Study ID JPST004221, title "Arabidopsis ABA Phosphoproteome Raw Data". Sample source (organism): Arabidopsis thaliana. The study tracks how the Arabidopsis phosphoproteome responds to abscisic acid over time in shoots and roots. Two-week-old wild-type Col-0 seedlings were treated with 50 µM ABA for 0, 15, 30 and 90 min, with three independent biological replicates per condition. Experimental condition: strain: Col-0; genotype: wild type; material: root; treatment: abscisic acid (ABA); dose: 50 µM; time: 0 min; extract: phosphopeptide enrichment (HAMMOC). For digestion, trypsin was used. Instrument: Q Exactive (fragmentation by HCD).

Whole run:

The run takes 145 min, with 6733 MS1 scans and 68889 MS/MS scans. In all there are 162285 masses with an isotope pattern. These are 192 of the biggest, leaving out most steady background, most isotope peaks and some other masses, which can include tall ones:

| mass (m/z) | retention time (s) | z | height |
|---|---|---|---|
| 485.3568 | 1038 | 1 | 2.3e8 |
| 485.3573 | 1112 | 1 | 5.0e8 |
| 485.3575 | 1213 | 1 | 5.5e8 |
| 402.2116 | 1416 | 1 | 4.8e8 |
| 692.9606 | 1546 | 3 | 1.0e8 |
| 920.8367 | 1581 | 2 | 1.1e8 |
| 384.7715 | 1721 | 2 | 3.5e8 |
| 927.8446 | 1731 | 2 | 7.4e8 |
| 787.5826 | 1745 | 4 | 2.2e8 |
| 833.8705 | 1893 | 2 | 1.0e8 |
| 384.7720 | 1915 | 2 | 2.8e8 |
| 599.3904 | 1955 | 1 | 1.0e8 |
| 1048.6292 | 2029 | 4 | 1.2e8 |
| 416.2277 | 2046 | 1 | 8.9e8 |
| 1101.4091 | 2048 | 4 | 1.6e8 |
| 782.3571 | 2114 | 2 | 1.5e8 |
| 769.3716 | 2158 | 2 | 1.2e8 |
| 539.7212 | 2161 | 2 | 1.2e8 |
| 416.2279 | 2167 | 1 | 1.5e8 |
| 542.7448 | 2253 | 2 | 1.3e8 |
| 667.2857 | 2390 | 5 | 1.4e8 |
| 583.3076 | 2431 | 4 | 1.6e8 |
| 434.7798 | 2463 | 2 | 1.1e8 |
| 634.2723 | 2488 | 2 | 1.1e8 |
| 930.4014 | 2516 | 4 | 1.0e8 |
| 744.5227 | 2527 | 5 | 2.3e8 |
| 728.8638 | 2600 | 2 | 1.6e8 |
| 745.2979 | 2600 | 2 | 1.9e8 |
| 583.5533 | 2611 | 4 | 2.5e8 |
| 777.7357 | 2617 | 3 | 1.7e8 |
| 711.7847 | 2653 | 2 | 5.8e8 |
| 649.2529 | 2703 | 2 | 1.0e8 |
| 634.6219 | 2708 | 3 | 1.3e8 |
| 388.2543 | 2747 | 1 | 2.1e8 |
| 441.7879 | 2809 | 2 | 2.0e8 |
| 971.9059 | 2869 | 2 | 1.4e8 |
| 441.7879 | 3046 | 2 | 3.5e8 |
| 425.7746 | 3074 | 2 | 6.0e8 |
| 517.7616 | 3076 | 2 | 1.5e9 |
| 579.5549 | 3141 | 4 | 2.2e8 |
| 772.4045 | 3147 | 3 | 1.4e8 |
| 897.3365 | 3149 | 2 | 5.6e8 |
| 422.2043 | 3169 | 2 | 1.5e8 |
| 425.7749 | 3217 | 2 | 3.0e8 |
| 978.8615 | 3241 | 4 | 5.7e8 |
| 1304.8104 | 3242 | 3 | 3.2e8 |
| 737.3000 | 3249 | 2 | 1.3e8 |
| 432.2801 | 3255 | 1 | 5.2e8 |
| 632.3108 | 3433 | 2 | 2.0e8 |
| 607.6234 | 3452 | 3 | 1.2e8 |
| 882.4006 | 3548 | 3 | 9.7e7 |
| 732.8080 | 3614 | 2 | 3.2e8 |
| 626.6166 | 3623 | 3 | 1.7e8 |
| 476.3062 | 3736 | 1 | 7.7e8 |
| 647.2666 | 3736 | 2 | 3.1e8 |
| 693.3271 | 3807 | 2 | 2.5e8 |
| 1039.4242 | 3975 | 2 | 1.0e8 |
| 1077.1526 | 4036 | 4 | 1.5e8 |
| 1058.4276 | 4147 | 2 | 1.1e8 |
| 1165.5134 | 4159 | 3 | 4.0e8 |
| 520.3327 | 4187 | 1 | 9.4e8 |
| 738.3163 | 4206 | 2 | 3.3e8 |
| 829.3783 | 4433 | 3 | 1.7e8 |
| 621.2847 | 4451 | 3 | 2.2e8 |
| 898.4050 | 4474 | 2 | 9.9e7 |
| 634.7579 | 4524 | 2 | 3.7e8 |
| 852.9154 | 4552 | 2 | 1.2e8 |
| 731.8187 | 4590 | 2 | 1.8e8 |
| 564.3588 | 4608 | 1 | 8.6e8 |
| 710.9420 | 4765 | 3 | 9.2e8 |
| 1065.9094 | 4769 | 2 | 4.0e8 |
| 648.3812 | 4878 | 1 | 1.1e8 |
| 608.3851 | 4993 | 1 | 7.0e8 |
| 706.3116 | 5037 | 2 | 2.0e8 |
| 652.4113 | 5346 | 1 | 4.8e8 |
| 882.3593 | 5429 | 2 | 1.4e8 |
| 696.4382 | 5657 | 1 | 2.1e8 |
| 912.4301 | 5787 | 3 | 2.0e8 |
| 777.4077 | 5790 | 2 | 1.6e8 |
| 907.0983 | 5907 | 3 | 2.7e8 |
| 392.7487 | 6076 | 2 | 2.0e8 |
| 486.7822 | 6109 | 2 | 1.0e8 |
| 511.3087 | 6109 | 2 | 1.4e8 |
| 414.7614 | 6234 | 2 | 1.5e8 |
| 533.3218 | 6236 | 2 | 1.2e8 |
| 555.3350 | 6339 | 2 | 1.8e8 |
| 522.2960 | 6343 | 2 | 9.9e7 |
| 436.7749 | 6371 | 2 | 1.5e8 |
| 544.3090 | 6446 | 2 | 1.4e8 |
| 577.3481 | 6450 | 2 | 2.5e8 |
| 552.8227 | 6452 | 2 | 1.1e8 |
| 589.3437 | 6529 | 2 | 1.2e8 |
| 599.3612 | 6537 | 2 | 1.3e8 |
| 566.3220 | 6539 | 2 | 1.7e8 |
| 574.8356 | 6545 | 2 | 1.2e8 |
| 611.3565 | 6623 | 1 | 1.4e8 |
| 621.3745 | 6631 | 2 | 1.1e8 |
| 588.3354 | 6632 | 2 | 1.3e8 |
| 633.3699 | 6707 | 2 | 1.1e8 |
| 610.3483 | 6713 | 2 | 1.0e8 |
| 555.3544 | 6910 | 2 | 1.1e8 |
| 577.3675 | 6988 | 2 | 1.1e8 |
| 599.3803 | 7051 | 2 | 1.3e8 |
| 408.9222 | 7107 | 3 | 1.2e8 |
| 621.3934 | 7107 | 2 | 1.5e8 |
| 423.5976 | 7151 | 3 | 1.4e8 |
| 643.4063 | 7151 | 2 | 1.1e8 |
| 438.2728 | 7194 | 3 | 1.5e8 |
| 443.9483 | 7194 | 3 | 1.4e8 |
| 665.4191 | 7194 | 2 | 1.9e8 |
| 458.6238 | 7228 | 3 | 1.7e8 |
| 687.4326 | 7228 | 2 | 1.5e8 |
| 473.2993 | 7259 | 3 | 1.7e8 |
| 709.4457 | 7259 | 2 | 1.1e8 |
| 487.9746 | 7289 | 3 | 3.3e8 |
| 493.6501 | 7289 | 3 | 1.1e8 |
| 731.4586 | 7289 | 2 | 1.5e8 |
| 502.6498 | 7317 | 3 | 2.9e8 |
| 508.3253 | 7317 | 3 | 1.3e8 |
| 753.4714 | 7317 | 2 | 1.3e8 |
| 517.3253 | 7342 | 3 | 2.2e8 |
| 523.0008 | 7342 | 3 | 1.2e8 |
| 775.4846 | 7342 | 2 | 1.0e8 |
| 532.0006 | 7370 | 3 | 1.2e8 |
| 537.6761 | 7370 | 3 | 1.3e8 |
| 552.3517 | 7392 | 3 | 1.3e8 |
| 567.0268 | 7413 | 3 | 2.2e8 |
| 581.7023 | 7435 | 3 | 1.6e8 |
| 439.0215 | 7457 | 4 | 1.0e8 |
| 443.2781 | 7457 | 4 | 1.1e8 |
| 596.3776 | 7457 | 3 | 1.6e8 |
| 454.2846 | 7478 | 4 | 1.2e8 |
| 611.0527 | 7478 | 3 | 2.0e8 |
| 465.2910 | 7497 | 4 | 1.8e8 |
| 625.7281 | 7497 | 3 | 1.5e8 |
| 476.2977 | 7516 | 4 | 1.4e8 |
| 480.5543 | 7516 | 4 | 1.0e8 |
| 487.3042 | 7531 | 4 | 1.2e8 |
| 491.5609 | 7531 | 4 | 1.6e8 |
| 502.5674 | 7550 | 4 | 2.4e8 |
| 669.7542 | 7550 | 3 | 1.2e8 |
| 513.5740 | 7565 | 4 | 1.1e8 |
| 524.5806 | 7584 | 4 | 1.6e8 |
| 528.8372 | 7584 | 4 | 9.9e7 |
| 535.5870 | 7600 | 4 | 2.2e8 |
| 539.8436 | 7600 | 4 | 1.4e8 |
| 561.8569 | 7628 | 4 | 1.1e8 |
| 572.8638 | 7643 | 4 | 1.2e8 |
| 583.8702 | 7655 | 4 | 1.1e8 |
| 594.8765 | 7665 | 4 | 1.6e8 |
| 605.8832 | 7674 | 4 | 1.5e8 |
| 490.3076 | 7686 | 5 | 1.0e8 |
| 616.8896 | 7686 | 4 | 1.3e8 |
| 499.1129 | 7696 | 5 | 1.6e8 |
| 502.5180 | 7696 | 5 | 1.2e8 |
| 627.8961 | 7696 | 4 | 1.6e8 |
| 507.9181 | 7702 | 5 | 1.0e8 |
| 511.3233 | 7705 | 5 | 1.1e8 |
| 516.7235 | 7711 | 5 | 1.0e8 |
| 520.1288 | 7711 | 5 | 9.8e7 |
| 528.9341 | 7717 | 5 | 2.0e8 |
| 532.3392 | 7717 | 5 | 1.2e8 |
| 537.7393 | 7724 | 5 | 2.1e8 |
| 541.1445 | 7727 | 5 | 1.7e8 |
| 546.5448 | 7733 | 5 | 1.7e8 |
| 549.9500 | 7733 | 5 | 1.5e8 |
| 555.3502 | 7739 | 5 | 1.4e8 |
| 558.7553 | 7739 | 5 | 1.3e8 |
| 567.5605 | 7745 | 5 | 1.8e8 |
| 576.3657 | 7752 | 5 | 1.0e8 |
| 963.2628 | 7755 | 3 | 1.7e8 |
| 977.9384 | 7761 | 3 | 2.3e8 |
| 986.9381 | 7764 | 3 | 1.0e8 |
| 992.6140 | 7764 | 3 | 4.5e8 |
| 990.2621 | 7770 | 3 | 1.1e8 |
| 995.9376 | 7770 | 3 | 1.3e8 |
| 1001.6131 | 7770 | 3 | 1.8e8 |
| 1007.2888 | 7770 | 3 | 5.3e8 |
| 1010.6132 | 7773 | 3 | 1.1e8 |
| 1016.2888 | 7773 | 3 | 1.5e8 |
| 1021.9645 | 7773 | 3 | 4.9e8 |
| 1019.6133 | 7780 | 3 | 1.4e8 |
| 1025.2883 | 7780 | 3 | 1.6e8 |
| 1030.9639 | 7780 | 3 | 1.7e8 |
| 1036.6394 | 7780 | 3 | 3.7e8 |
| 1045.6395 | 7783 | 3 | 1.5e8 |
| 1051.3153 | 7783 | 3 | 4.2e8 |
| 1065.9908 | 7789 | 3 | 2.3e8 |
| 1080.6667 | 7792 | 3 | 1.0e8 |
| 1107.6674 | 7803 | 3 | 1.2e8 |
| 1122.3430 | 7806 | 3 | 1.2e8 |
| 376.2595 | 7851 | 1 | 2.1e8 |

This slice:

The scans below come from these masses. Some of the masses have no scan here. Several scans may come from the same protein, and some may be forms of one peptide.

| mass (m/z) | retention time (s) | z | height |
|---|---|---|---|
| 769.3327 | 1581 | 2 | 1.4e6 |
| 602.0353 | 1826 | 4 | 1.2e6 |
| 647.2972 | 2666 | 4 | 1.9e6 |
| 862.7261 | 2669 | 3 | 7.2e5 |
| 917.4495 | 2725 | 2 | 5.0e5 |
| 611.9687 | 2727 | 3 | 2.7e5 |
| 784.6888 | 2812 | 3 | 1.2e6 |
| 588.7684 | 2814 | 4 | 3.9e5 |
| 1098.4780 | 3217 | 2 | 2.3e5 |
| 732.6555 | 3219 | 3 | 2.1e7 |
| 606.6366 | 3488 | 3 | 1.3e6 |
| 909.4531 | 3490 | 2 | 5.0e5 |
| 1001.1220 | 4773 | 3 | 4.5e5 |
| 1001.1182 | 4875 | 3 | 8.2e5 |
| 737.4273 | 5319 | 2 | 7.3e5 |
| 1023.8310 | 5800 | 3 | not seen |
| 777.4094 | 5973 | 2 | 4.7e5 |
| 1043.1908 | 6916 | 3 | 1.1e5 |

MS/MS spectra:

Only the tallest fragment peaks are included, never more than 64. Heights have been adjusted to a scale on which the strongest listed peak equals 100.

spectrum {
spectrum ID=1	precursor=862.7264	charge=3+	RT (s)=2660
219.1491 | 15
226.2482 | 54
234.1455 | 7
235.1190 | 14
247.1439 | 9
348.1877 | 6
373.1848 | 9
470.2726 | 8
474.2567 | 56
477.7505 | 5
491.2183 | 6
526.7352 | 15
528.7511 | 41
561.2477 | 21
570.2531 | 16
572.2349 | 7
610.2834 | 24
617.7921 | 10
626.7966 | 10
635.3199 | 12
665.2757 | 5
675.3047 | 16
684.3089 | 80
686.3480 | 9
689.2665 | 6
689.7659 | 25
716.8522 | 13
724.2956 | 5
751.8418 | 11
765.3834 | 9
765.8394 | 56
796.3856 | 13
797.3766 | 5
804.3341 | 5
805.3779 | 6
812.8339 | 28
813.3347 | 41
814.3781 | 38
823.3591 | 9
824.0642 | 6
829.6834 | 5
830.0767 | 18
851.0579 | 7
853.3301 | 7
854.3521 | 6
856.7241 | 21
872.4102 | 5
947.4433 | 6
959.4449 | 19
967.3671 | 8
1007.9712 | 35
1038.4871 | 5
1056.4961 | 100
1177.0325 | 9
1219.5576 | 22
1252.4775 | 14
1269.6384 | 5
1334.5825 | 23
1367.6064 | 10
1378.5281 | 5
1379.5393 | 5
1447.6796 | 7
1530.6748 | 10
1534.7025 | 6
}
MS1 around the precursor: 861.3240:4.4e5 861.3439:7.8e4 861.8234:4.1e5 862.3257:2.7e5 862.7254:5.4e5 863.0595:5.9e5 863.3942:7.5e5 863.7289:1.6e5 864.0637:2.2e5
Annotation:
mz,ion
234.1455,y2 +SK
470.2726,y4 +HV
686.3480,y6 +SE
872.4102,y8 +AD
959.4449,y9 +S
1056.4961,y10 +P
528.7511,y10^2
1219.5576,y11 +Y
610.2834,y11^2
1334.5825,y12 +D
1447.6796,y13 +L
1534.7025,y14 +S
1007.9712,y19^2
235.1190,b2 +HP
572.2349,b4 +RT(+79.97)
491.2183,b8^2
526.7352,b9^2 +A
570.2531,b10^2 +S
626.7966,b11^2 +L
1367.6064,b12 +D
684.3089,b12^2
1530.6748,b13 +Y
765.8394,b13^2
1038.4871,y10-18
474.2567,b4-98
477.7505,b9-98^2
561.2477,b10-18^2
617.7921,b11-18^2
1269.6384,b12-98
635.3199,b12-98^2
675.3047,b12-18^2
716.8522,b13-98^2
765.3834,b14-98^2
856.7241,precursor-18^3
Best hit: HPRT(+79.97)PPTNASLDYPSADSEHVSK
P(correct): 99%
From: Protein TOPLESS (TPL, Q94AI7)

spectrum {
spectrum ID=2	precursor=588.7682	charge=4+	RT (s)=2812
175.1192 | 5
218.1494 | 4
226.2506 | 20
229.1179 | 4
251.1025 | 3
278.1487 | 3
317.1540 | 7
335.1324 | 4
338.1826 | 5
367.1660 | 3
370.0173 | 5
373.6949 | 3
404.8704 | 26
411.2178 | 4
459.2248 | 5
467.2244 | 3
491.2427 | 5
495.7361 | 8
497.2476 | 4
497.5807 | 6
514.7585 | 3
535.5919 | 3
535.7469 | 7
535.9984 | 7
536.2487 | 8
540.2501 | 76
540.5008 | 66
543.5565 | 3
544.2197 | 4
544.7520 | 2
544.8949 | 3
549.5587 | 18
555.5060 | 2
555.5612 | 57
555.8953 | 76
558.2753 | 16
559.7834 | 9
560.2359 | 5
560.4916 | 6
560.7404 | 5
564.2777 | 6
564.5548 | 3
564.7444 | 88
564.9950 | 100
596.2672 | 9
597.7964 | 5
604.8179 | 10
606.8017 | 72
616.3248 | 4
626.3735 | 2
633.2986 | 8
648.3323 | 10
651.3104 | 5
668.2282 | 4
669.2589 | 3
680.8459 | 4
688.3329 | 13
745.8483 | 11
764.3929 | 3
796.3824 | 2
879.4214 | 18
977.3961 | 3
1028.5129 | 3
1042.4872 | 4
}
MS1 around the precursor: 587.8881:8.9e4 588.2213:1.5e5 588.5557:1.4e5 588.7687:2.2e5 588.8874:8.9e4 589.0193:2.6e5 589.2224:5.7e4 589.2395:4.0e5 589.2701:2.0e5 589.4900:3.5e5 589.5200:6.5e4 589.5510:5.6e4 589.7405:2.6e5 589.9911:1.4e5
Annotation:
mz,ion
175.1192,y1 +R
626.3735,y5
1028.5129,y9
514.7585,y9^2
558.2753,y10^2 +S
606.8017,y11^2 +P
404.8704,y11^3
688.3329,y12^2 +Y
459.2248,y12^3
745.8483,y13^2 +D
564.2777,y15^3 +SL
977.3961,b9
597.7964,y11-18^2
278.1487,b3-98
651.3104,b7-98
764.3929,b8-98
879.4214,b9-98
1042.4872,b10-98
Best hit: T(+79.97)PPTNASLDYPSADSEHVSKR
P(correct): 85%
Other candidates: TPPT(+79.97)NASLDYPSADSEHVSKR, probability 5%
The peaks do not settle the modification site.
From: Protein TOPLESS (TPL, Q94AI7)

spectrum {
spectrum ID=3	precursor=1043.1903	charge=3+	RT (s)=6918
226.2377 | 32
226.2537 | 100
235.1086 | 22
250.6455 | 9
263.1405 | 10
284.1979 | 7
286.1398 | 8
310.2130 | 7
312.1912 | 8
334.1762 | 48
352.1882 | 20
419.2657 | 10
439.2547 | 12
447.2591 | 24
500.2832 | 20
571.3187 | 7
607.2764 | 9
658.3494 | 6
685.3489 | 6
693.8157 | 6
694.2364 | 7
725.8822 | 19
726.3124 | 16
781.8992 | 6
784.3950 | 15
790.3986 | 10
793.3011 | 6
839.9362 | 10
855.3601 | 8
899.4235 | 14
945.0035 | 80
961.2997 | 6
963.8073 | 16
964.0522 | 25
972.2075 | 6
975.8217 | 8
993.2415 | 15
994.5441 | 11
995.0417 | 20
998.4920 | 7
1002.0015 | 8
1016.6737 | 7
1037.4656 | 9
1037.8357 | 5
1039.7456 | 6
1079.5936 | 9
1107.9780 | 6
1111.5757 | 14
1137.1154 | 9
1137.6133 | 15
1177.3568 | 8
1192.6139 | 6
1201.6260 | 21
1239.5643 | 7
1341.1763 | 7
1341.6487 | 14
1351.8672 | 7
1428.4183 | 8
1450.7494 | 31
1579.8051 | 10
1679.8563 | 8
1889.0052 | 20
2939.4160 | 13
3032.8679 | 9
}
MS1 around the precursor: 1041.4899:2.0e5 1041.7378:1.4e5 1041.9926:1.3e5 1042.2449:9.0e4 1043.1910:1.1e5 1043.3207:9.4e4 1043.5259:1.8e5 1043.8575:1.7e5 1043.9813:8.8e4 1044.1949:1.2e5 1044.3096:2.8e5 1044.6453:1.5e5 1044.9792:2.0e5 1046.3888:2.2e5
Annotation:
mz,ion
1679.8563,y15
995.0417,y18^2 +VPI
1137.1154,y21^2 +NGL
1201.6260,y22^2 +E
1341.1763,y24^2 +C(+47.98)Q
235.1086,b2 +YA
334.1762,b3 +V
447.2591,b4 +I
726.3124,b6 +C(+47.98)Q
855.3601,b7 +E
781.8992,y14-18^2
1192.6139,y22-18^2
419.2657,a4
284.1979,int. AVI
310.2130,int. LVP
439.2547,int. PIVE
1137.6133,y21^2 M+1
Best hit: YAVIC(+47.98)QENGLVPIVEPEILVDGSHDIEK
P(correct): 40%
From: Fructose-bisphosphate aldolase 4, cytosolic (FBA4, F4KGQ0), if the peptide is right

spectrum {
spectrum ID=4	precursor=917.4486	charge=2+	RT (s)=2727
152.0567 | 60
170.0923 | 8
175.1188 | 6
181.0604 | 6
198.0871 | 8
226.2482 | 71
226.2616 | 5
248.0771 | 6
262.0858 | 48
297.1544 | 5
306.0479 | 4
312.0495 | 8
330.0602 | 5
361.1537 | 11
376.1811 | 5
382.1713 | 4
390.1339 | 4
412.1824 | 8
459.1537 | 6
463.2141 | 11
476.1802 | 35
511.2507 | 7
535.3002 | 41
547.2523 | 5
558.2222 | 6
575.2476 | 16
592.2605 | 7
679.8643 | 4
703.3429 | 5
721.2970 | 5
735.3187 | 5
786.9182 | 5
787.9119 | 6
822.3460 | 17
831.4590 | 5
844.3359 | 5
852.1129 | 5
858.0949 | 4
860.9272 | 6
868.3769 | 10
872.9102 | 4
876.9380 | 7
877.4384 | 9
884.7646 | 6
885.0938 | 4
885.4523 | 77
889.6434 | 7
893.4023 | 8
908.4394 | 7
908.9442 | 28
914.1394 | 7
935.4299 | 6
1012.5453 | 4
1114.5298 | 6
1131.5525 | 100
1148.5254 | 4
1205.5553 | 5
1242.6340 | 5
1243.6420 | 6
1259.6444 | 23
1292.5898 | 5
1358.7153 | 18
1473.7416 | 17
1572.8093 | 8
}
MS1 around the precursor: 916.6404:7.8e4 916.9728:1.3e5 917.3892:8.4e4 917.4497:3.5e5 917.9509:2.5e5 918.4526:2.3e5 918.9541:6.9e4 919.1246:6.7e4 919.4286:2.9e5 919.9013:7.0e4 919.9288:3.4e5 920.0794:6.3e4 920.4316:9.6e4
Annotation:
mz,ion
376.1811,y3 +NDK
463.2141,y4 +S
592.2605,y5 +E
721.2970,y6 +E
822.3460,y7 +T
935.4299,y8 +I
1131.5525,y10 +PV
1259.6444,y11 +K
1358.7153,y12 +V
679.8643,y12^2
1473.7416,y13 +D
1572.8093,y14 +V
262.0858,b2 +NM(+15.99)
361.1537,b3 +V
476.1802,b4 +D
575.2476,b5 +V
703.3429,b6 +K
1012.5453,b9 +PVI
1242.6340,b11 +TE
1114.5298,y10-17
198.0871,b2-64
297.1544,b3-64
412.1824,b4-64
459.1537,b4-17
511.2507,b5-64
558.2222,b5-17
547.2523,a5
885.4523,precursor-64^2
908.4394,precursor-18^2
1243.6420,b11 M+1
Best hit: NM(+15.99)VDVKPVITEESNDK
P(correct): 99%
From: Protein TOPLESS (TPL, Q94AI7) (or a close relative)

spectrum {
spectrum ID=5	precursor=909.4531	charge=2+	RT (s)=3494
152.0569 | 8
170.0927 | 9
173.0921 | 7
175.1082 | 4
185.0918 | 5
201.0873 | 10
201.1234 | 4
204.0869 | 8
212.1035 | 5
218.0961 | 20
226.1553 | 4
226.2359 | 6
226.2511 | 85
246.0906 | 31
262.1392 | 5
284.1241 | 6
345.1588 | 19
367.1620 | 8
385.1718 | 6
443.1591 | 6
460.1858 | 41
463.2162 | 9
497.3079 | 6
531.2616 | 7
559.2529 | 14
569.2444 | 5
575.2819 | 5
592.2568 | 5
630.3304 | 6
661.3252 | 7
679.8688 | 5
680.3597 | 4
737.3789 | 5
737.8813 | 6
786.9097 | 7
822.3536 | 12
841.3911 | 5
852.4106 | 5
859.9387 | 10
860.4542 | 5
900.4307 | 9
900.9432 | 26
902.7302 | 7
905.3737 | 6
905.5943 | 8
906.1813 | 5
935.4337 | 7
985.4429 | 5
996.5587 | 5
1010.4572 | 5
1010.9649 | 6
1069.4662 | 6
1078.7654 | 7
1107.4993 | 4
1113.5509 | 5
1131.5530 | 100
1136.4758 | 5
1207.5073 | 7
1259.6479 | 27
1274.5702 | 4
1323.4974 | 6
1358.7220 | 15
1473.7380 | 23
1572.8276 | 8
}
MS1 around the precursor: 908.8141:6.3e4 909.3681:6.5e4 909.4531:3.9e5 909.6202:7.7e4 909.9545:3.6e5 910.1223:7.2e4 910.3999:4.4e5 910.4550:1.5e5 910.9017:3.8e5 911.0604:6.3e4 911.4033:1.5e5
Against scan 4, this peptide measures about 15.99 Da lighter. Recurring here: scan 4's y7, y8, y10, y11, y12, y12^2, y13 and y14. Shifted by that mass: scan 4's b2 to 246.0906, b3 to 345.1588, b4 to 460.1858, b5 to 559.2529, b9 to 996.5587.
Annotation:
mz,ion
262.1392,y2 +DK
463.2162,y4 +SN
592.2568,y5 +E
822.3536,y7 +TE
935.4337,y8 +I
1131.5530,y10 +PV
1259.6479,y11 +K
630.3304,y11^2
1358.7220,y12 +V
679.8688,y12^2
1473.7380,y13 +D
737.3789,y13^2
1572.8276,y14 +V
786.9097,y14^2
246.0906,b2 +NM
345.1588,b3 +V
460.1858,b4 +D
559.2529,b5 +V
996.5587,b9
1113.5509,y10-18
443.1591,b4-17
218.0961,a2
531.2616,a5
900.4307,precursor-18^2
900.9432,precursor-17^2
226.1553,int. KP
737.8813,y13^2 M+1
Best hit: NMVDVKPVITEESNDK
P(correct): 99%
From: Protein TOPLESS (TPL, Q94AI7) (or a close relative)

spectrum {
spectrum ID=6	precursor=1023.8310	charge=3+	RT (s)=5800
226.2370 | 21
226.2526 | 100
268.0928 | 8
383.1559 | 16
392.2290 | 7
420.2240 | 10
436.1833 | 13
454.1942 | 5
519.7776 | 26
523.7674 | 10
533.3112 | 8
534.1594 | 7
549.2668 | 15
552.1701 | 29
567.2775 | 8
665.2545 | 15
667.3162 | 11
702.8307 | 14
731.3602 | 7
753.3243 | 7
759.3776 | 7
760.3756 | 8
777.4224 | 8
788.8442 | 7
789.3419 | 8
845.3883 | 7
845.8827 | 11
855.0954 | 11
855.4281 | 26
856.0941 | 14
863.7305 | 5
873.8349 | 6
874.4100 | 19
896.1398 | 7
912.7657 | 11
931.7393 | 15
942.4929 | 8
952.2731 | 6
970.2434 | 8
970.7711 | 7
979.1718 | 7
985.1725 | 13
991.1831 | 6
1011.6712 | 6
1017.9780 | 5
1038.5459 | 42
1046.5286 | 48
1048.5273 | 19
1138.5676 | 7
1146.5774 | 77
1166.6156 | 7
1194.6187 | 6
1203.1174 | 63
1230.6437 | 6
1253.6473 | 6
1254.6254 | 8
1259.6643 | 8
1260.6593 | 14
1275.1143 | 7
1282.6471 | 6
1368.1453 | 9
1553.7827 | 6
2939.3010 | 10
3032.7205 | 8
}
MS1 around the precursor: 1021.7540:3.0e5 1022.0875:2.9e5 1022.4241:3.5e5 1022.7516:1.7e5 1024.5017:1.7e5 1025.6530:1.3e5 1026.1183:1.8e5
Annotation:
mz,ion
731.3602,y6
1038.5459,y9 +PPI
519.7776,y9^2
1166.6156,y10 +Q
1253.6473,y11 +S
1553.7827,y14 +ATQ
1048.5273,y19^2
1146.5774,y21^2 +PV
1203.1174,y22^2 +L
1259.6643,y23^2 +I
896.1398,y25^3 +PA
552.1701,b5
665.2545,b6 +I
1194.6187,y22-17^2
383.1559,b4-98
454.1942,b5-98
534.1594,b5-18
567.2775,b6-98
777.4224,b8-98
991.1831,precursor-98^3
Best hit: (+42.01)-SSS(+79.97)PAILPVTNQQAATQSQPPINSHAFR
P(correct): 65%
Other candidates: (+42.01)-S(+79.97)SSPAILPVTNQQAATQSQPPINSHAFR, probability 15%; (+42.01)-SS(+79.97)SPAILPVTNQQAATQSQPPINSHAFR, probability 10%
The peaks do not settle the modification site.
From: PRA1 family protein B2 (PRA1B2, Q9SIY7)

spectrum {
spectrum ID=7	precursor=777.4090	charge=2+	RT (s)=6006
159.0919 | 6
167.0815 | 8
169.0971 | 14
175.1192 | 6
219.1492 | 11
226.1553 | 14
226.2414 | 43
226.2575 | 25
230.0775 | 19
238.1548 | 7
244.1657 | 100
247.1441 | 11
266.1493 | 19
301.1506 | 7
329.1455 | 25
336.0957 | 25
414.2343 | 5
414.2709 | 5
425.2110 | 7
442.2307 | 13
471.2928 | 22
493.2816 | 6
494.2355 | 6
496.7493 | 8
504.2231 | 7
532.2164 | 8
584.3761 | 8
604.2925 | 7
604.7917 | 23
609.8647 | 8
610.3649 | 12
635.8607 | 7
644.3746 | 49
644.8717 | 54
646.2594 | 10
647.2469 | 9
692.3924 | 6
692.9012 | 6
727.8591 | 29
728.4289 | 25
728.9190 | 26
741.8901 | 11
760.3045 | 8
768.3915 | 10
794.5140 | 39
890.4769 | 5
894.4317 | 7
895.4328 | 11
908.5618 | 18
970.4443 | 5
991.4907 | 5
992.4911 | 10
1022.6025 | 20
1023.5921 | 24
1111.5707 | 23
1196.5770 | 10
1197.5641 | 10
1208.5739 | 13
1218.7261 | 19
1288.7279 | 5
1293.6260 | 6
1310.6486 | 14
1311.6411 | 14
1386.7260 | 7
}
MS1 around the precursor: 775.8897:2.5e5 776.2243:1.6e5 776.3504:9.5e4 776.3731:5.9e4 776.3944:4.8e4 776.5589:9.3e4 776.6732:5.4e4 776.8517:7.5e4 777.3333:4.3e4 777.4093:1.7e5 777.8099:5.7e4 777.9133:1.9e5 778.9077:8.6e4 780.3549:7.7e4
Annotation:
mz,ion
244.1657,y2 +PK
414.2709,y4 +GI
471.2928,y5 +G
584.3761,y6 +L
794.5140,y8 +PL
908.5618,y9 +N
1022.6025,y10 +N
1218.7261,y12 +PV
609.8647,y12^2
741.8901,y14^2 +PS(+79.97)
169.0971,b2 +AP
336.0957,b3 +S(+79.97)
532.2164,b5 +PV
646.2594,b6 +N
760.3045,b7 +N
970.4443,b9 +PL
1197.5641,b12 +LGG
1310.6486,b13 +I
226.1553,y2-18
644.3746,y13-98^2
692.9012,y14-98^2
1293.6260,b13-17
504.2231,a5
425.2110,int. PVNN
610.3649,y12^2 M+1
644.8717,y13-98^2 M+1
1311.6411,b13 M+1
Best hit: APS(+79.97)PVNNPLLGGIPK
P(correct): 99%
From: Protein TOPLESS (TPL, Q94AI7)

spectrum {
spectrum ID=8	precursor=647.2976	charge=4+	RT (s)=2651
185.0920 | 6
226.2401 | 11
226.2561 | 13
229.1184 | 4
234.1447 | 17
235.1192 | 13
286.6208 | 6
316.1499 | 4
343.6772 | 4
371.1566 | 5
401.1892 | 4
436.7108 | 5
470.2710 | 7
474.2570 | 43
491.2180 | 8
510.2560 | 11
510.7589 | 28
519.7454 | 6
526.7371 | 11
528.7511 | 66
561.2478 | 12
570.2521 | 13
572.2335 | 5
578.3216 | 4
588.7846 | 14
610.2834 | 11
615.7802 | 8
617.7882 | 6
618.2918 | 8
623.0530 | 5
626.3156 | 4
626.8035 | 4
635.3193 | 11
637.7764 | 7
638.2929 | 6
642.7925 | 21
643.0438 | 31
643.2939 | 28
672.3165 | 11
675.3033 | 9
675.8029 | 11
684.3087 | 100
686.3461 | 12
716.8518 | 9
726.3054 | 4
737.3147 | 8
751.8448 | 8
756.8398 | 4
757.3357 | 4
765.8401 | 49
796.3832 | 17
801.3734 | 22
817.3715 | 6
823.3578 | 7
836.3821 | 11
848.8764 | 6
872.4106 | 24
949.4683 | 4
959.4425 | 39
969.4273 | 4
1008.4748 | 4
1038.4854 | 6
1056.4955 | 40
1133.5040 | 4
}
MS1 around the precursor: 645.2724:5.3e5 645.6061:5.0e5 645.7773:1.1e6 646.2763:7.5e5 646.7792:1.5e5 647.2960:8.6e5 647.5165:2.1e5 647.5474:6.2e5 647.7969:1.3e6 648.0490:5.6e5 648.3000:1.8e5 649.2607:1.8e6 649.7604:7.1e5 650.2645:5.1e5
Same neutral mass as scan 1, in a different charge state and at about the same time. The peaks in common include scan 1's y2, y4, y6, y8, y9, y10, y10^2 and y11^2.
Annotation:
mz,ion
234.1447,y2 +SK
470.2710,y4 +HV
686.3461,y6 +SE
343.6772,y6^2
801.3734,y7 +D
401.1892,y7^2
872.4106,y8 +A
436.7108,y8^2
959.4425,y9 +S
1056.4955,y10 +P
528.7511,y10^2
610.2834,y11^2 +Y
672.3165,y19^3
235.1192,b2 +HP
572.2335,b4 +RT(+79.97)
286.6208,b4^2
491.2180,b8^2
526.7371,b9^2 +A
570.2521,b10^2 +S
684.3087,b12^2 +LD
765.8401,b13^2 +Y
1038.4854,y10-18
519.7454,y10-18^2
474.2570,b4-98
561.2478,b10-18^2
617.7882,b11-18^2
635.3193,b12-98^2
675.3033,b12-18^2
716.8518,b13-98^2
756.8398,b13-18^2
848.8764,b15-18^2
642.7925,precursor-18^4
643.0438,precursor-17^4
185.0920,int. PS
229.1184,int. LD
316.1499,int. SLD
371.1566,int. PSAD
618.2918,b11-18^2 M+1
643.2939,precursor-17^4 M+1
675.8029,b12-18^2 M+1
757.3357,b13-18^2 M+1
Best hit: HPRT(+79.97)PPTNASLDYPSADSEHVSK
P(correct): 98%
From: Protein TOPLESS (TPL, Q94AI7)

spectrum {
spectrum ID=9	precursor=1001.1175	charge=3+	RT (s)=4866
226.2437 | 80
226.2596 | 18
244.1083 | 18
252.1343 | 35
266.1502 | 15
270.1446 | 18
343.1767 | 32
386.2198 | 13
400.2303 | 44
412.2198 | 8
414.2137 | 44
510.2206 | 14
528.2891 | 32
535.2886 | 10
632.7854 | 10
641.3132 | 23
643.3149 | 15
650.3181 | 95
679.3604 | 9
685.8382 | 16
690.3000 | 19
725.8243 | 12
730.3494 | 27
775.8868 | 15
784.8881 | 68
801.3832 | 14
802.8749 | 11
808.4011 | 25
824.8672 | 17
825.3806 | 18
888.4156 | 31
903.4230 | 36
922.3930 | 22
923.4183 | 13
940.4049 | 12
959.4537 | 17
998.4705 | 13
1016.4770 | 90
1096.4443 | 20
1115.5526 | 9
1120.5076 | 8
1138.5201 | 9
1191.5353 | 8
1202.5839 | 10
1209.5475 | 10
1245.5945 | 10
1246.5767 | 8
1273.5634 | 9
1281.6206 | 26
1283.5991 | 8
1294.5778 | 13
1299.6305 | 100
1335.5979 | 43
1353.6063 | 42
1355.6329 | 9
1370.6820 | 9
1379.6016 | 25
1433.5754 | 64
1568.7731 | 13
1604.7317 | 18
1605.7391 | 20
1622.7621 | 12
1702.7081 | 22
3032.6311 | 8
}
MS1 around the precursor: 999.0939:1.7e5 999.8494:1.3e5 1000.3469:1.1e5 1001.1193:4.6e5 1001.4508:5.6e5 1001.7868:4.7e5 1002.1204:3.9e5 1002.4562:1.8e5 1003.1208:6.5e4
Annotation:
mz,ion
400.2303,y3 +PQR
528.2891,y4 +Q
643.3149,y5 +D
730.3494,y6 +S
801.3832,y7 +A
888.4156,y8 +S
959.4537,y9 +A
1016.4770,y10 +G
1115.5526,y11 +V
1202.5839,y12 +S
1299.6305,y13 +P
650.3181,y13^2
1370.6820,y14 +A
685.8382,y14^2
1568.7731,y16 +PT
784.8881,y16^2
1294.5778,y27^2
244.1083,b2 +WG
343.1767,b3 +V
414.2137,b4 +A
679.3604,b7 +PPA
808.4011,b8 +E
923.4183,b9 +N(+0.98)
1433.5754,b15
1702.7081,b18 +PTA
998.4705,y10-18
1281.6206,y13-18
641.3132,y13-18^2
775.8868,y16-18^2
1622.7621,y17-17
1120.5076,b12-98
1335.5979,b15-98
1604.7317,b18-98
386.2198,a4
252.1343,int. APT-18
266.1502,int. APP
270.1446,int. APT
412.2198,int. PSVGA
510.2206,int. PPAEN(+0.98)
1605.7391,b18-98 M+1
Best hit: WGVAPPAEN(+0.98)GS(+79.97)ASGAPTAPSVGASASDQPQR
P(correct): 90%
From: Protein TOPLESS (TPL, Q94AI7)

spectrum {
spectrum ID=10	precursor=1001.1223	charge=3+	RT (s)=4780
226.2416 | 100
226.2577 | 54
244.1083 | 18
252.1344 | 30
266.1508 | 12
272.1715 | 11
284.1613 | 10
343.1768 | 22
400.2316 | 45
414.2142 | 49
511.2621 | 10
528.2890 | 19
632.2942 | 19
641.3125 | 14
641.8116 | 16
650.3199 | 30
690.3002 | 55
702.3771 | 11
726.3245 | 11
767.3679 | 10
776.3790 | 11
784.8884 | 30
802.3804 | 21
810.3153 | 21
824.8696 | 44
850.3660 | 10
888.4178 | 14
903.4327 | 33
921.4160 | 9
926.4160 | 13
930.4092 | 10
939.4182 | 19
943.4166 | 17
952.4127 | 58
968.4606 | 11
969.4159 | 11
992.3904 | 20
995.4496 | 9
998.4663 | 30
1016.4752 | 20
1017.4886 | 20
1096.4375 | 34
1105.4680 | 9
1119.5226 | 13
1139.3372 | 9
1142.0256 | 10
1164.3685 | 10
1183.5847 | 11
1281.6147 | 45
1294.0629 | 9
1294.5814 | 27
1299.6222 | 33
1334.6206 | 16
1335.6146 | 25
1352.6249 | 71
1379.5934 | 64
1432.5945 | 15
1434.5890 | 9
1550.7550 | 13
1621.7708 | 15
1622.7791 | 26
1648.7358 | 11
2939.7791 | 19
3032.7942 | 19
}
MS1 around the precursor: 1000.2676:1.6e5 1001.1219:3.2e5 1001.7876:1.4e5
Annotation:
mz,ion
400.2316,y3 +PQR
528.2890,y4 +Q
810.3153,y6 +S(+79.97)D
1096.4375,y10
1379.5934,y13 +PSV
690.3002,y13^2
1648.7358,y16 +PTA
824.8696,y16^2
1294.0629,y27^2
244.1083,b2 +WG
343.1768,b3 +V
414.2142,b4 +A
511.2621,b5 +P
1352.6249,b15
1621.7708,b18 +PTA
998.4663,y10-98
1281.6147,y13-98
641.3125,y13-98^2
1550.7550,y16-98
1119.5226,b12-18
1334.6206,b15-18
266.1508,int. APP
284.1613,int. PSV
641.8116,y13-98^2 M+1
1335.6146,b15-18 M+1
1622.7791,b18 M+1
Best hit: WGVAPPAENGSASGAPTAPSVGASAS(+79.97)DQPQR selected as M+1
P(correct): 85%
Other candidates: WGVAPPAENGSASGAPTAPS(+79.97)VGASASDQPQR selected as M+1, probability 5%
The peaks do not settle the modification site.
From: Protein TOPLESS (TPL, Q94AI7)

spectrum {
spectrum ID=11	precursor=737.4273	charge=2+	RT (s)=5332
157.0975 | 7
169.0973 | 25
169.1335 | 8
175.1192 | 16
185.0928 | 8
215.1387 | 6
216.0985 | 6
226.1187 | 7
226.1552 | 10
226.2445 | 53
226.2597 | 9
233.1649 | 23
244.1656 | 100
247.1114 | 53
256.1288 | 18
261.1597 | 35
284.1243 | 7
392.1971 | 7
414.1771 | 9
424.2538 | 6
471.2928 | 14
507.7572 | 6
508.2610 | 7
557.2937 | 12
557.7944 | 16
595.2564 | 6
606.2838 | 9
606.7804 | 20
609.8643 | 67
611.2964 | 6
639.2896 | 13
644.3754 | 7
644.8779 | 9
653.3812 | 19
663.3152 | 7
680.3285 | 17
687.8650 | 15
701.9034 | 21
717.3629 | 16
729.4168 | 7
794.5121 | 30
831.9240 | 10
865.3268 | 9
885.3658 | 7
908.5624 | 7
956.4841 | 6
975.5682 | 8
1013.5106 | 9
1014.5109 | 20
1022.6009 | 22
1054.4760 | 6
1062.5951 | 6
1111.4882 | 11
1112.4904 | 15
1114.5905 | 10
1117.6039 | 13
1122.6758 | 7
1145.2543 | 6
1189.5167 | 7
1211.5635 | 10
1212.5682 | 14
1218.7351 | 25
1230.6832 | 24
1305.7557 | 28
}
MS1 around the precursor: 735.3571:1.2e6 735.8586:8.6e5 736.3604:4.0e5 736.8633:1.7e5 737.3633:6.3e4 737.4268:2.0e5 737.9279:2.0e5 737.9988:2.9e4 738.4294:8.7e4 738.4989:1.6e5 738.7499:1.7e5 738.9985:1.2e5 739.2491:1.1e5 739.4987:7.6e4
Against scan 7, this peptide measures about 79.96 Da lighter. Shared peaks include scan 7's b2, y2, y5, y8, y9, y10, y12 and y12^2. Moved by the same mass, divided by the ion's charge: scan 7's b3 to 256.1288, b7 to 680.3285, b12 to 1117.6039, b13 to 1230.6832, y14^2 to 701.9034.
Annotation:
mz,ion
244.1656,y2 +PK
471.2928,y5 +GGI
794.5121,y8 +PLL
908.5624,y9 +N
1022.6009,y10 +N
1218.7351,y12 +PV
609.8643,y12^2
1305.7557,y13 +S
653.3812,y13^2
701.9034,y14^2 +P
169.0973,b2 +AP
256.1288,b3 +S
680.3285,b7
1117.6039,b12
1230.6832,b13 +I
226.1552,y2-18
644.3754,y13-18^2
663.3152,b7-17
157.0975,int. PS-28
185.0928,int. PS
644.8779,y13-18^2 M+1
Best hit: APSPVNNPLLGGIPK
P(correct): 99%
From: Protein TOPLESS (TPL, Q94AI7)

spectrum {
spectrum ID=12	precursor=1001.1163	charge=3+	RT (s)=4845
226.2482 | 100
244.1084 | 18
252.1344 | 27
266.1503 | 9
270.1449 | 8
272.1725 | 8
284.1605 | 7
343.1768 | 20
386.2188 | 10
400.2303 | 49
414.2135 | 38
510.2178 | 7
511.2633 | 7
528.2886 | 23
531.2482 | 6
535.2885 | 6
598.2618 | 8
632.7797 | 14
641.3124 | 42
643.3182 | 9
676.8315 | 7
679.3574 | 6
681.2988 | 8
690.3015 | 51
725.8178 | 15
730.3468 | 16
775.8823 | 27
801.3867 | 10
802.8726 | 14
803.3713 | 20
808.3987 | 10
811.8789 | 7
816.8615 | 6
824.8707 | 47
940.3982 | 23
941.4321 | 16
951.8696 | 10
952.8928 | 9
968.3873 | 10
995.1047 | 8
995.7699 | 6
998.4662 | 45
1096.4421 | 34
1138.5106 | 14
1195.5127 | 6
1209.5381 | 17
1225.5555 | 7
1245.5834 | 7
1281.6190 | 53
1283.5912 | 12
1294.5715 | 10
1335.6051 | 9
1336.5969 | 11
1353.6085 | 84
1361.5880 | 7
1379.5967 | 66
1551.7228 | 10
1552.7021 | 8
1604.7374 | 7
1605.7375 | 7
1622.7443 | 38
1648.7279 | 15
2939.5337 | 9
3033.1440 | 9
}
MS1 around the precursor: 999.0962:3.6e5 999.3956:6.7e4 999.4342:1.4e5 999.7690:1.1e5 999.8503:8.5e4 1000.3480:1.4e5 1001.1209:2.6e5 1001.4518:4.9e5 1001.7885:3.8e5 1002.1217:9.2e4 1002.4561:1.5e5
The same precursor as scan 9 and at about the same time. A modification may sit on another residue here, which would move the fragments between the two sites. Shared peaks include that scan's b7, b8, y3, y4, y5, y6, y7 and y27^2.
Annotation:
mz,ion
400.2303,y3 +PQR
528.2886,y4 +Q
643.3182,y5 +D
730.3468,y6 +S
801.3867,y7 +A
968.3873,y8 +S(+79.97)
1096.4421,y10 +GA
1195.5127,y11 +V
598.2618,y11^2
1379.5967,y13 +PS
690.3015,y13^2
725.8178,y14^2 +A
1648.7279,y16 +PT
824.8707,y16^2
1294.5715,y27^2
244.1084,b2 +WG
343.1768,b3 +V
414.2135,b4 +A
511.2633,b5 +P
679.3574,b7 +PA
808.3987,b8 +E
1138.5106,b12
1225.5555,b13 +S
1353.6085,b15 +GA
1622.7443,b18 +PTA
998.4662,y10-98
1281.6190,y13-98
1361.5880,y13-18
641.3124,y13-98^2
681.2988,y13-18^2
676.8315,y14-98^2
775.8823,y16-98^2
1245.5834,y27-98^2
1335.6051,b15-18
1604.7374,b18-18
386.2188,a4
995.1047,precursor-18^3
252.1344,int. APT-18
266.1503,int. APP
270.1449,int. APT
284.1605,int. PSV
510.2178,int. PPAEN(+0.98)
1336.5969,b15-18 M+1
1605.7375,b18-18 M+1
Best hit: WGVAPPAEN(+0.98)GSASGAPTAPSVGAS(+79.97)ASDQPQR
P(correct): 90%
From: Protein TOPLESS (TPL, Q94AI7)

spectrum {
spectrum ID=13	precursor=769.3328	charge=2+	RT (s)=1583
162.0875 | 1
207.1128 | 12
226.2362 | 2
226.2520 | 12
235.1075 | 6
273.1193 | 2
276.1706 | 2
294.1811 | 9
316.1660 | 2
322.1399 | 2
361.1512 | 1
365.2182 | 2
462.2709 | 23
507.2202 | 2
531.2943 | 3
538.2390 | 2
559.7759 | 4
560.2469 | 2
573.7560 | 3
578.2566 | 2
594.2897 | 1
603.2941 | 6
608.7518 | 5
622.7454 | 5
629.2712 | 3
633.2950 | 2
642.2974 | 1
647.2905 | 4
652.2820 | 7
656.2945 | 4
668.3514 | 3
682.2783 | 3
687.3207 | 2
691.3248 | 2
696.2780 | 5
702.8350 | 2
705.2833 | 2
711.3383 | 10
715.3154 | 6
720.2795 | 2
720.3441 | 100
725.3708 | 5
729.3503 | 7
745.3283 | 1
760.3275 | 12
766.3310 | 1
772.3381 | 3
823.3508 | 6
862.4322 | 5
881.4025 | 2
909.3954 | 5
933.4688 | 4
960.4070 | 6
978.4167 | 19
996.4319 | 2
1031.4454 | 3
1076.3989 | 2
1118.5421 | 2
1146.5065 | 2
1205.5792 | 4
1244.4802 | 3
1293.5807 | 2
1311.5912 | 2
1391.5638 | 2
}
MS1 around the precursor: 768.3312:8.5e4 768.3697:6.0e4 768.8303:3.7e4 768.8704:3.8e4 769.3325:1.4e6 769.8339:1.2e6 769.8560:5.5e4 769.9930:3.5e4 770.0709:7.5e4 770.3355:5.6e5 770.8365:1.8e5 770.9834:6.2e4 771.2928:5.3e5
Annotation:
mz,ion
294.1811,y2 +FK
365.2182,y3 +A
462.2709,y4 +P
629.2712,y5 +S(+79.97)
766.3310,y6 +H
823.3508,y7 +G
960.4070,y8 +H
1031.4454,y9 +A
652.2820,y12^2 +SGQ
235.1075,b2 +SF
322.1399,b3 +S
507.2202,b5 +GQ
578.2566,b6 +A
715.3154,b7 +H
772.3381,b8 +G
909.3954,b9 +H
1076.3989,b10 +S(+79.97)
1244.4802,b12 +PA
622.7454,b12^2
1391.5638,b13 +F
696.2780,b13^2
276.1706,y2-18
531.2943,y5-98
668.3514,y6-98
725.3708,y7-98
862.4322,y8-98
933.4688,y9-98
1118.5421,y11-98
559.7759,y11-98^2
1205.5792,y12-98
603.2941,y12-98^2
361.1512,b4-18
560.2469,b6-18
978.4167,b10-98
538.2390,b11-98^2
1146.5065,b12-98
573.7560,b12-98^2
1293.5807,b13-98
647.2905,b13-98^2
207.1128,a2
687.3207,a7
881.4025,a9
720.3441,precursor-98^2
760.3275,precursor-18^2
273.1193,int. SGQ
316.1660,int. PAF
Best hit: SFSGQAHGHS(+79.97)PAFK
P(correct): 99%
From: Protein TOPLESS (TPL, Q94AI7)

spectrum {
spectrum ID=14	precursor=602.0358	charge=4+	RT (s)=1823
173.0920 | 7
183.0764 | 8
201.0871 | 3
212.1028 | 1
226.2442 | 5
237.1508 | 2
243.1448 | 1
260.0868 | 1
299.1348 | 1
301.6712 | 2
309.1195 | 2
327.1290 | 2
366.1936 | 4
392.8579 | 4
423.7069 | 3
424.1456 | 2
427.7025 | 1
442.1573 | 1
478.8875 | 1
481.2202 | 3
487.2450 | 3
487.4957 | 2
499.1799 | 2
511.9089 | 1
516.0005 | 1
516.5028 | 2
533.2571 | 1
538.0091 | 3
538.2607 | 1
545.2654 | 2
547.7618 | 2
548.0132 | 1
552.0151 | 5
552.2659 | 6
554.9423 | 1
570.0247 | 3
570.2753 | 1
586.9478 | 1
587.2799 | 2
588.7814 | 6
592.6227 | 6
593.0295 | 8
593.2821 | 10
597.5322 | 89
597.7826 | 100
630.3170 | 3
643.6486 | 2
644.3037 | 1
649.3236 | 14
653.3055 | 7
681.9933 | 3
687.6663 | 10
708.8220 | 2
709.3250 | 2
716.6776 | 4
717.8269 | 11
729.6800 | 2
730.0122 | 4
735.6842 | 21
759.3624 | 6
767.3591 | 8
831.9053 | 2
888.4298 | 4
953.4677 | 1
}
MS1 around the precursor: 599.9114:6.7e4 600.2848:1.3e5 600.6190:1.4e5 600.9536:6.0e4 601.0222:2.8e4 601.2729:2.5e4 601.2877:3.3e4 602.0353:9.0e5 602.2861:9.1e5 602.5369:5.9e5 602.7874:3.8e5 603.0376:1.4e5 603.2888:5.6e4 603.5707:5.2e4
Annotation: nothing assigned
Best hit: unknown

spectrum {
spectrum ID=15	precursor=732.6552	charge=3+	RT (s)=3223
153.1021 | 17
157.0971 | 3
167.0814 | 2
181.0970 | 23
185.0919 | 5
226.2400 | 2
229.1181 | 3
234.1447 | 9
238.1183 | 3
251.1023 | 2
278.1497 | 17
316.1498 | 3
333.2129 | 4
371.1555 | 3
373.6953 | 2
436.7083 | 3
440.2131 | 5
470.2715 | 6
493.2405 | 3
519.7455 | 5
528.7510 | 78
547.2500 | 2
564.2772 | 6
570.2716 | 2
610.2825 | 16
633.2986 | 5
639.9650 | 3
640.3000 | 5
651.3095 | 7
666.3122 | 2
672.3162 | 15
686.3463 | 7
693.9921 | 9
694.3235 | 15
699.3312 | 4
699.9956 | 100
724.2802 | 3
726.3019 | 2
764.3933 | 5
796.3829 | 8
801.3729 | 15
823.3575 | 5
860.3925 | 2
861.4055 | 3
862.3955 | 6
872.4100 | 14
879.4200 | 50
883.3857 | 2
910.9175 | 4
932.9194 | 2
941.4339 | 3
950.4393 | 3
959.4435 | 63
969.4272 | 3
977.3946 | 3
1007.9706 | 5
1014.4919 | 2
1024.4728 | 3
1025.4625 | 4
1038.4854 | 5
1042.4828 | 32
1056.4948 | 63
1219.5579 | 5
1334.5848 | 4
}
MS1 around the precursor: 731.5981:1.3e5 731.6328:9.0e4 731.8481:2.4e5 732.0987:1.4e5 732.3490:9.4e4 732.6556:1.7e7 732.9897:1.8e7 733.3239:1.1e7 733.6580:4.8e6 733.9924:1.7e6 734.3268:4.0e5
Relative to scan 2, this peptide measures about 156.10 Da lighter. Shared peaks include scan 2's b9. Moved by the same mass, divided by the ion's charge: that scan's y5 to 470.2715 (y4 here), y9 to 872.4100 (y8 here), y9^2 to 436.7083 (y8^2 here), y11^2 to 528.7510 (y10^2 here), y12^2 to 610.2825 (y11^2 here).
Annotation:
mz,ion
234.1447,y2 +SK
333.2129,y3 +V
470.2715,y4 +H
686.3463,y6 +SE
801.3729,y7 +D
872.4100,y8 +A
436.7083,y8^2
959.4435,y9 +S
1056.4948,y10 +P
528.7510,y10^2
1219.5579,y11 +Y
610.2825,y11^2
1334.5848,y12 +D
860.3925,y16^2
910.9175,y17^2 +T
639.9650,y18^3 +P
1007.9706,y19^2 +P
672.3162,y19^3
977.3946,b9
941.4339,y9-18
1038.4854,y10-18
519.7455,y10-18^2
950.4393,y18-18^2
181.0970,b2-98
278.1497,b3-98
493.2405,b5-98
564.2772,b6-98
651.3095,b7-98
764.3933,b8-98
879.4200,b9-98
1042.4828,b10-98
883.3857,b17-98^2
932.9194,b18-98^2
699.9956,precursor-98^3
157.0971,int. PS-28
167.0814,int. PS-18
185.0919,int. PS
229.1181,int. LD
316.1498,int. SLD
371.1555,int. PSAD
640.3000,y18^3 M+1
Best hit: T(+79.97)PPTNASLDYPSADSEHVSK
P(correct): 99%
From: Protein TOPLESS (TPL, Q94AI7)

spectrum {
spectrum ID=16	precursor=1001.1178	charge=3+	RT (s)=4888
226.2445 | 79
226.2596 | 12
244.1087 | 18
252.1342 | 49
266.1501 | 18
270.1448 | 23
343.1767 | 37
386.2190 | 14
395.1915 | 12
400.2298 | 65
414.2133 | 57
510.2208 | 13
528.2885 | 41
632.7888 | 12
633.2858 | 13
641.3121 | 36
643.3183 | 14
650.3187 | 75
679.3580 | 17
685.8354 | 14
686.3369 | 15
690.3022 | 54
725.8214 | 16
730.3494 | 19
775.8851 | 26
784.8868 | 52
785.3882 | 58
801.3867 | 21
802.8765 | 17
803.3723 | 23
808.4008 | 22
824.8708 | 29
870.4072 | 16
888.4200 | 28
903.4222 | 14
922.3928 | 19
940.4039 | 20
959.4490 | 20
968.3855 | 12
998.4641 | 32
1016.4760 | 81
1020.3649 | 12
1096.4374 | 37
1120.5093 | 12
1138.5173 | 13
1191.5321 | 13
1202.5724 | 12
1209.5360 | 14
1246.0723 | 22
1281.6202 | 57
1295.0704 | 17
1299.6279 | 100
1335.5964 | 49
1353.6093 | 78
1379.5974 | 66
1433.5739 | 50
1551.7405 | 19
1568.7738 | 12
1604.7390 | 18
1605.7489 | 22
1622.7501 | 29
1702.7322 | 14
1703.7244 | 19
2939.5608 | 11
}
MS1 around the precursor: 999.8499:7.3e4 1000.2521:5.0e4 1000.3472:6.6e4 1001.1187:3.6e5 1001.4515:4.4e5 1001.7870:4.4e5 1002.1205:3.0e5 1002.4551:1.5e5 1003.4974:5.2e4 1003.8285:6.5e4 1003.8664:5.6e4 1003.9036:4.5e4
The same precursor as scan 9 and at about the same time. A modification may sit on another residue here, which would move the fragments between the two sites. Shared peaks include scan 9's b4, b7, b8, y3, y4, y5, y6 and y7.
Annotation:
mz,ion
400.2298,y3 +PQR
528.2885,y4 +Q
643.3183,y5 +D
730.3494,y6 +S
801.3867,y7 +A
968.3855,y8 +S(+79.97)
1096.4374,y10 +GA
1379.5974,y13 +PSV
690.3022,y13^2
725.8214,y14^2 +A
824.8708,y16^2 +PT
244.1087,b2 +WG
343.1767,b3 +V
414.2133,b4 +A
679.3580,b7 +PPA
808.4008,b8 +E
1138.5173,b12
1353.6093,b15 +SGA
1622.7501,b18 +PTA
870.4072,y8-98
998.4641,y10-98
1281.6202,y13-98
641.3121,y13-98^2
775.8851,y16-98^2
1702.7322,y17-17
1120.5093,b12-18
1335.5964,b15-18
1604.7390,b18-18
386.2190,a4
252.1342,int. APT-18
266.1501,int. APP
270.1448,int. APT
395.1915,int. PPAE
510.2208,int. PPAEN(+0.98)
1605.7489,b18-18 M+1
1703.7244,y17-17 M+1
Best hit: WGVAPPAEN(+0.98)GSASGAPTAPSVGAS(+79.97)ASDQPQR
P(correct): 90%
From: Protein TOPLESS (TPL, Q94AI7)

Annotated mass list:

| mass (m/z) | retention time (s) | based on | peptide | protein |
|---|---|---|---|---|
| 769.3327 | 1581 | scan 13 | SFSGQAHGHS(+79.97)PAFK | TPL |
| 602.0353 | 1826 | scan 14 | unlabelled | - |
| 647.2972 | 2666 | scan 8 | HPRT(+79.97)PPTNASLDYPSADSEHVSK | TPL |
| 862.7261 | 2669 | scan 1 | HPRT(+79.97)PPTNASLDYPSADSEHVSK | TPL |
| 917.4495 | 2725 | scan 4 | NM(+15.99)VDVKPVITEESNDK | TPL (or a close relative) |
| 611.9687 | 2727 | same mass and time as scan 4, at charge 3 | NM(+15.99)VDVKPVITEESNDK | TPL (or a close relative) |
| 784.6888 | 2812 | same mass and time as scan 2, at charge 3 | T(+79.97)PPTNASLDYPSADSEHVSKR (site uncertain) | TPL |
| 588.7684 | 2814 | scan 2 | T(+79.97)PPTNASLDYPSADSEHVSKR (site uncertain) | TPL |
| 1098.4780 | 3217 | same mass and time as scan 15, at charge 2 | T(+79.97)PPTNASLDYPSADSEHVSK | TPL |
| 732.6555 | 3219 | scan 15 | T(+79.97)PPTNASLDYPSADSEHVSK | TPL |
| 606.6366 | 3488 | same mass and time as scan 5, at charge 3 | NMVDVKPVITEESNDK | TPL (or a close relative) |
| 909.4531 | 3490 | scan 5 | NMVDVKPVITEESNDK | TPL (or a close relative) |
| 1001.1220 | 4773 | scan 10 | WGVAPPAENGSASGAPTAPSVGASAS(+79.97)DQPQR selected as M+1 (site uncertain) | TPL |
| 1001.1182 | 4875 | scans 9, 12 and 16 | WGVAPPAEN(+0.98)GSASGAPTAPSVGAS(+79.97)ASDQPQR | TPL |
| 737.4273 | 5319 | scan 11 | APSPVNNPLLGGIPK | TPL |
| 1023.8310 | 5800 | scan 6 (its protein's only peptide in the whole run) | (+42.01)-SSS(+79.97)PAILPVTNQQAATQSQPPINSHAFR (site uncertain) | PRA1B2 (rests on one peptide) |
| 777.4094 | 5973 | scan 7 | APS(+79.97)PVNNPLLGGIPK | TPL |
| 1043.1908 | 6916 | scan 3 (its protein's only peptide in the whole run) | YAVIC(+47.98)QENGLVPIVEPEILVDGSHDIEK (only a guess) | FBA4, if the peptide is right (rests on one peptide) |

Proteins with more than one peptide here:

- Scans 1, 2, 4, 5, 7, 8, 9, 10, 11, 12, 13, 15 and 16: 7 peptides of Protein TOPLESS (TPL, Q94AI7). These scans cover residues 212-226, 283-306, 326-339, 727-742 and 1101-1131 of its 1131 residues. 1 of the peptides could also come from a close relative.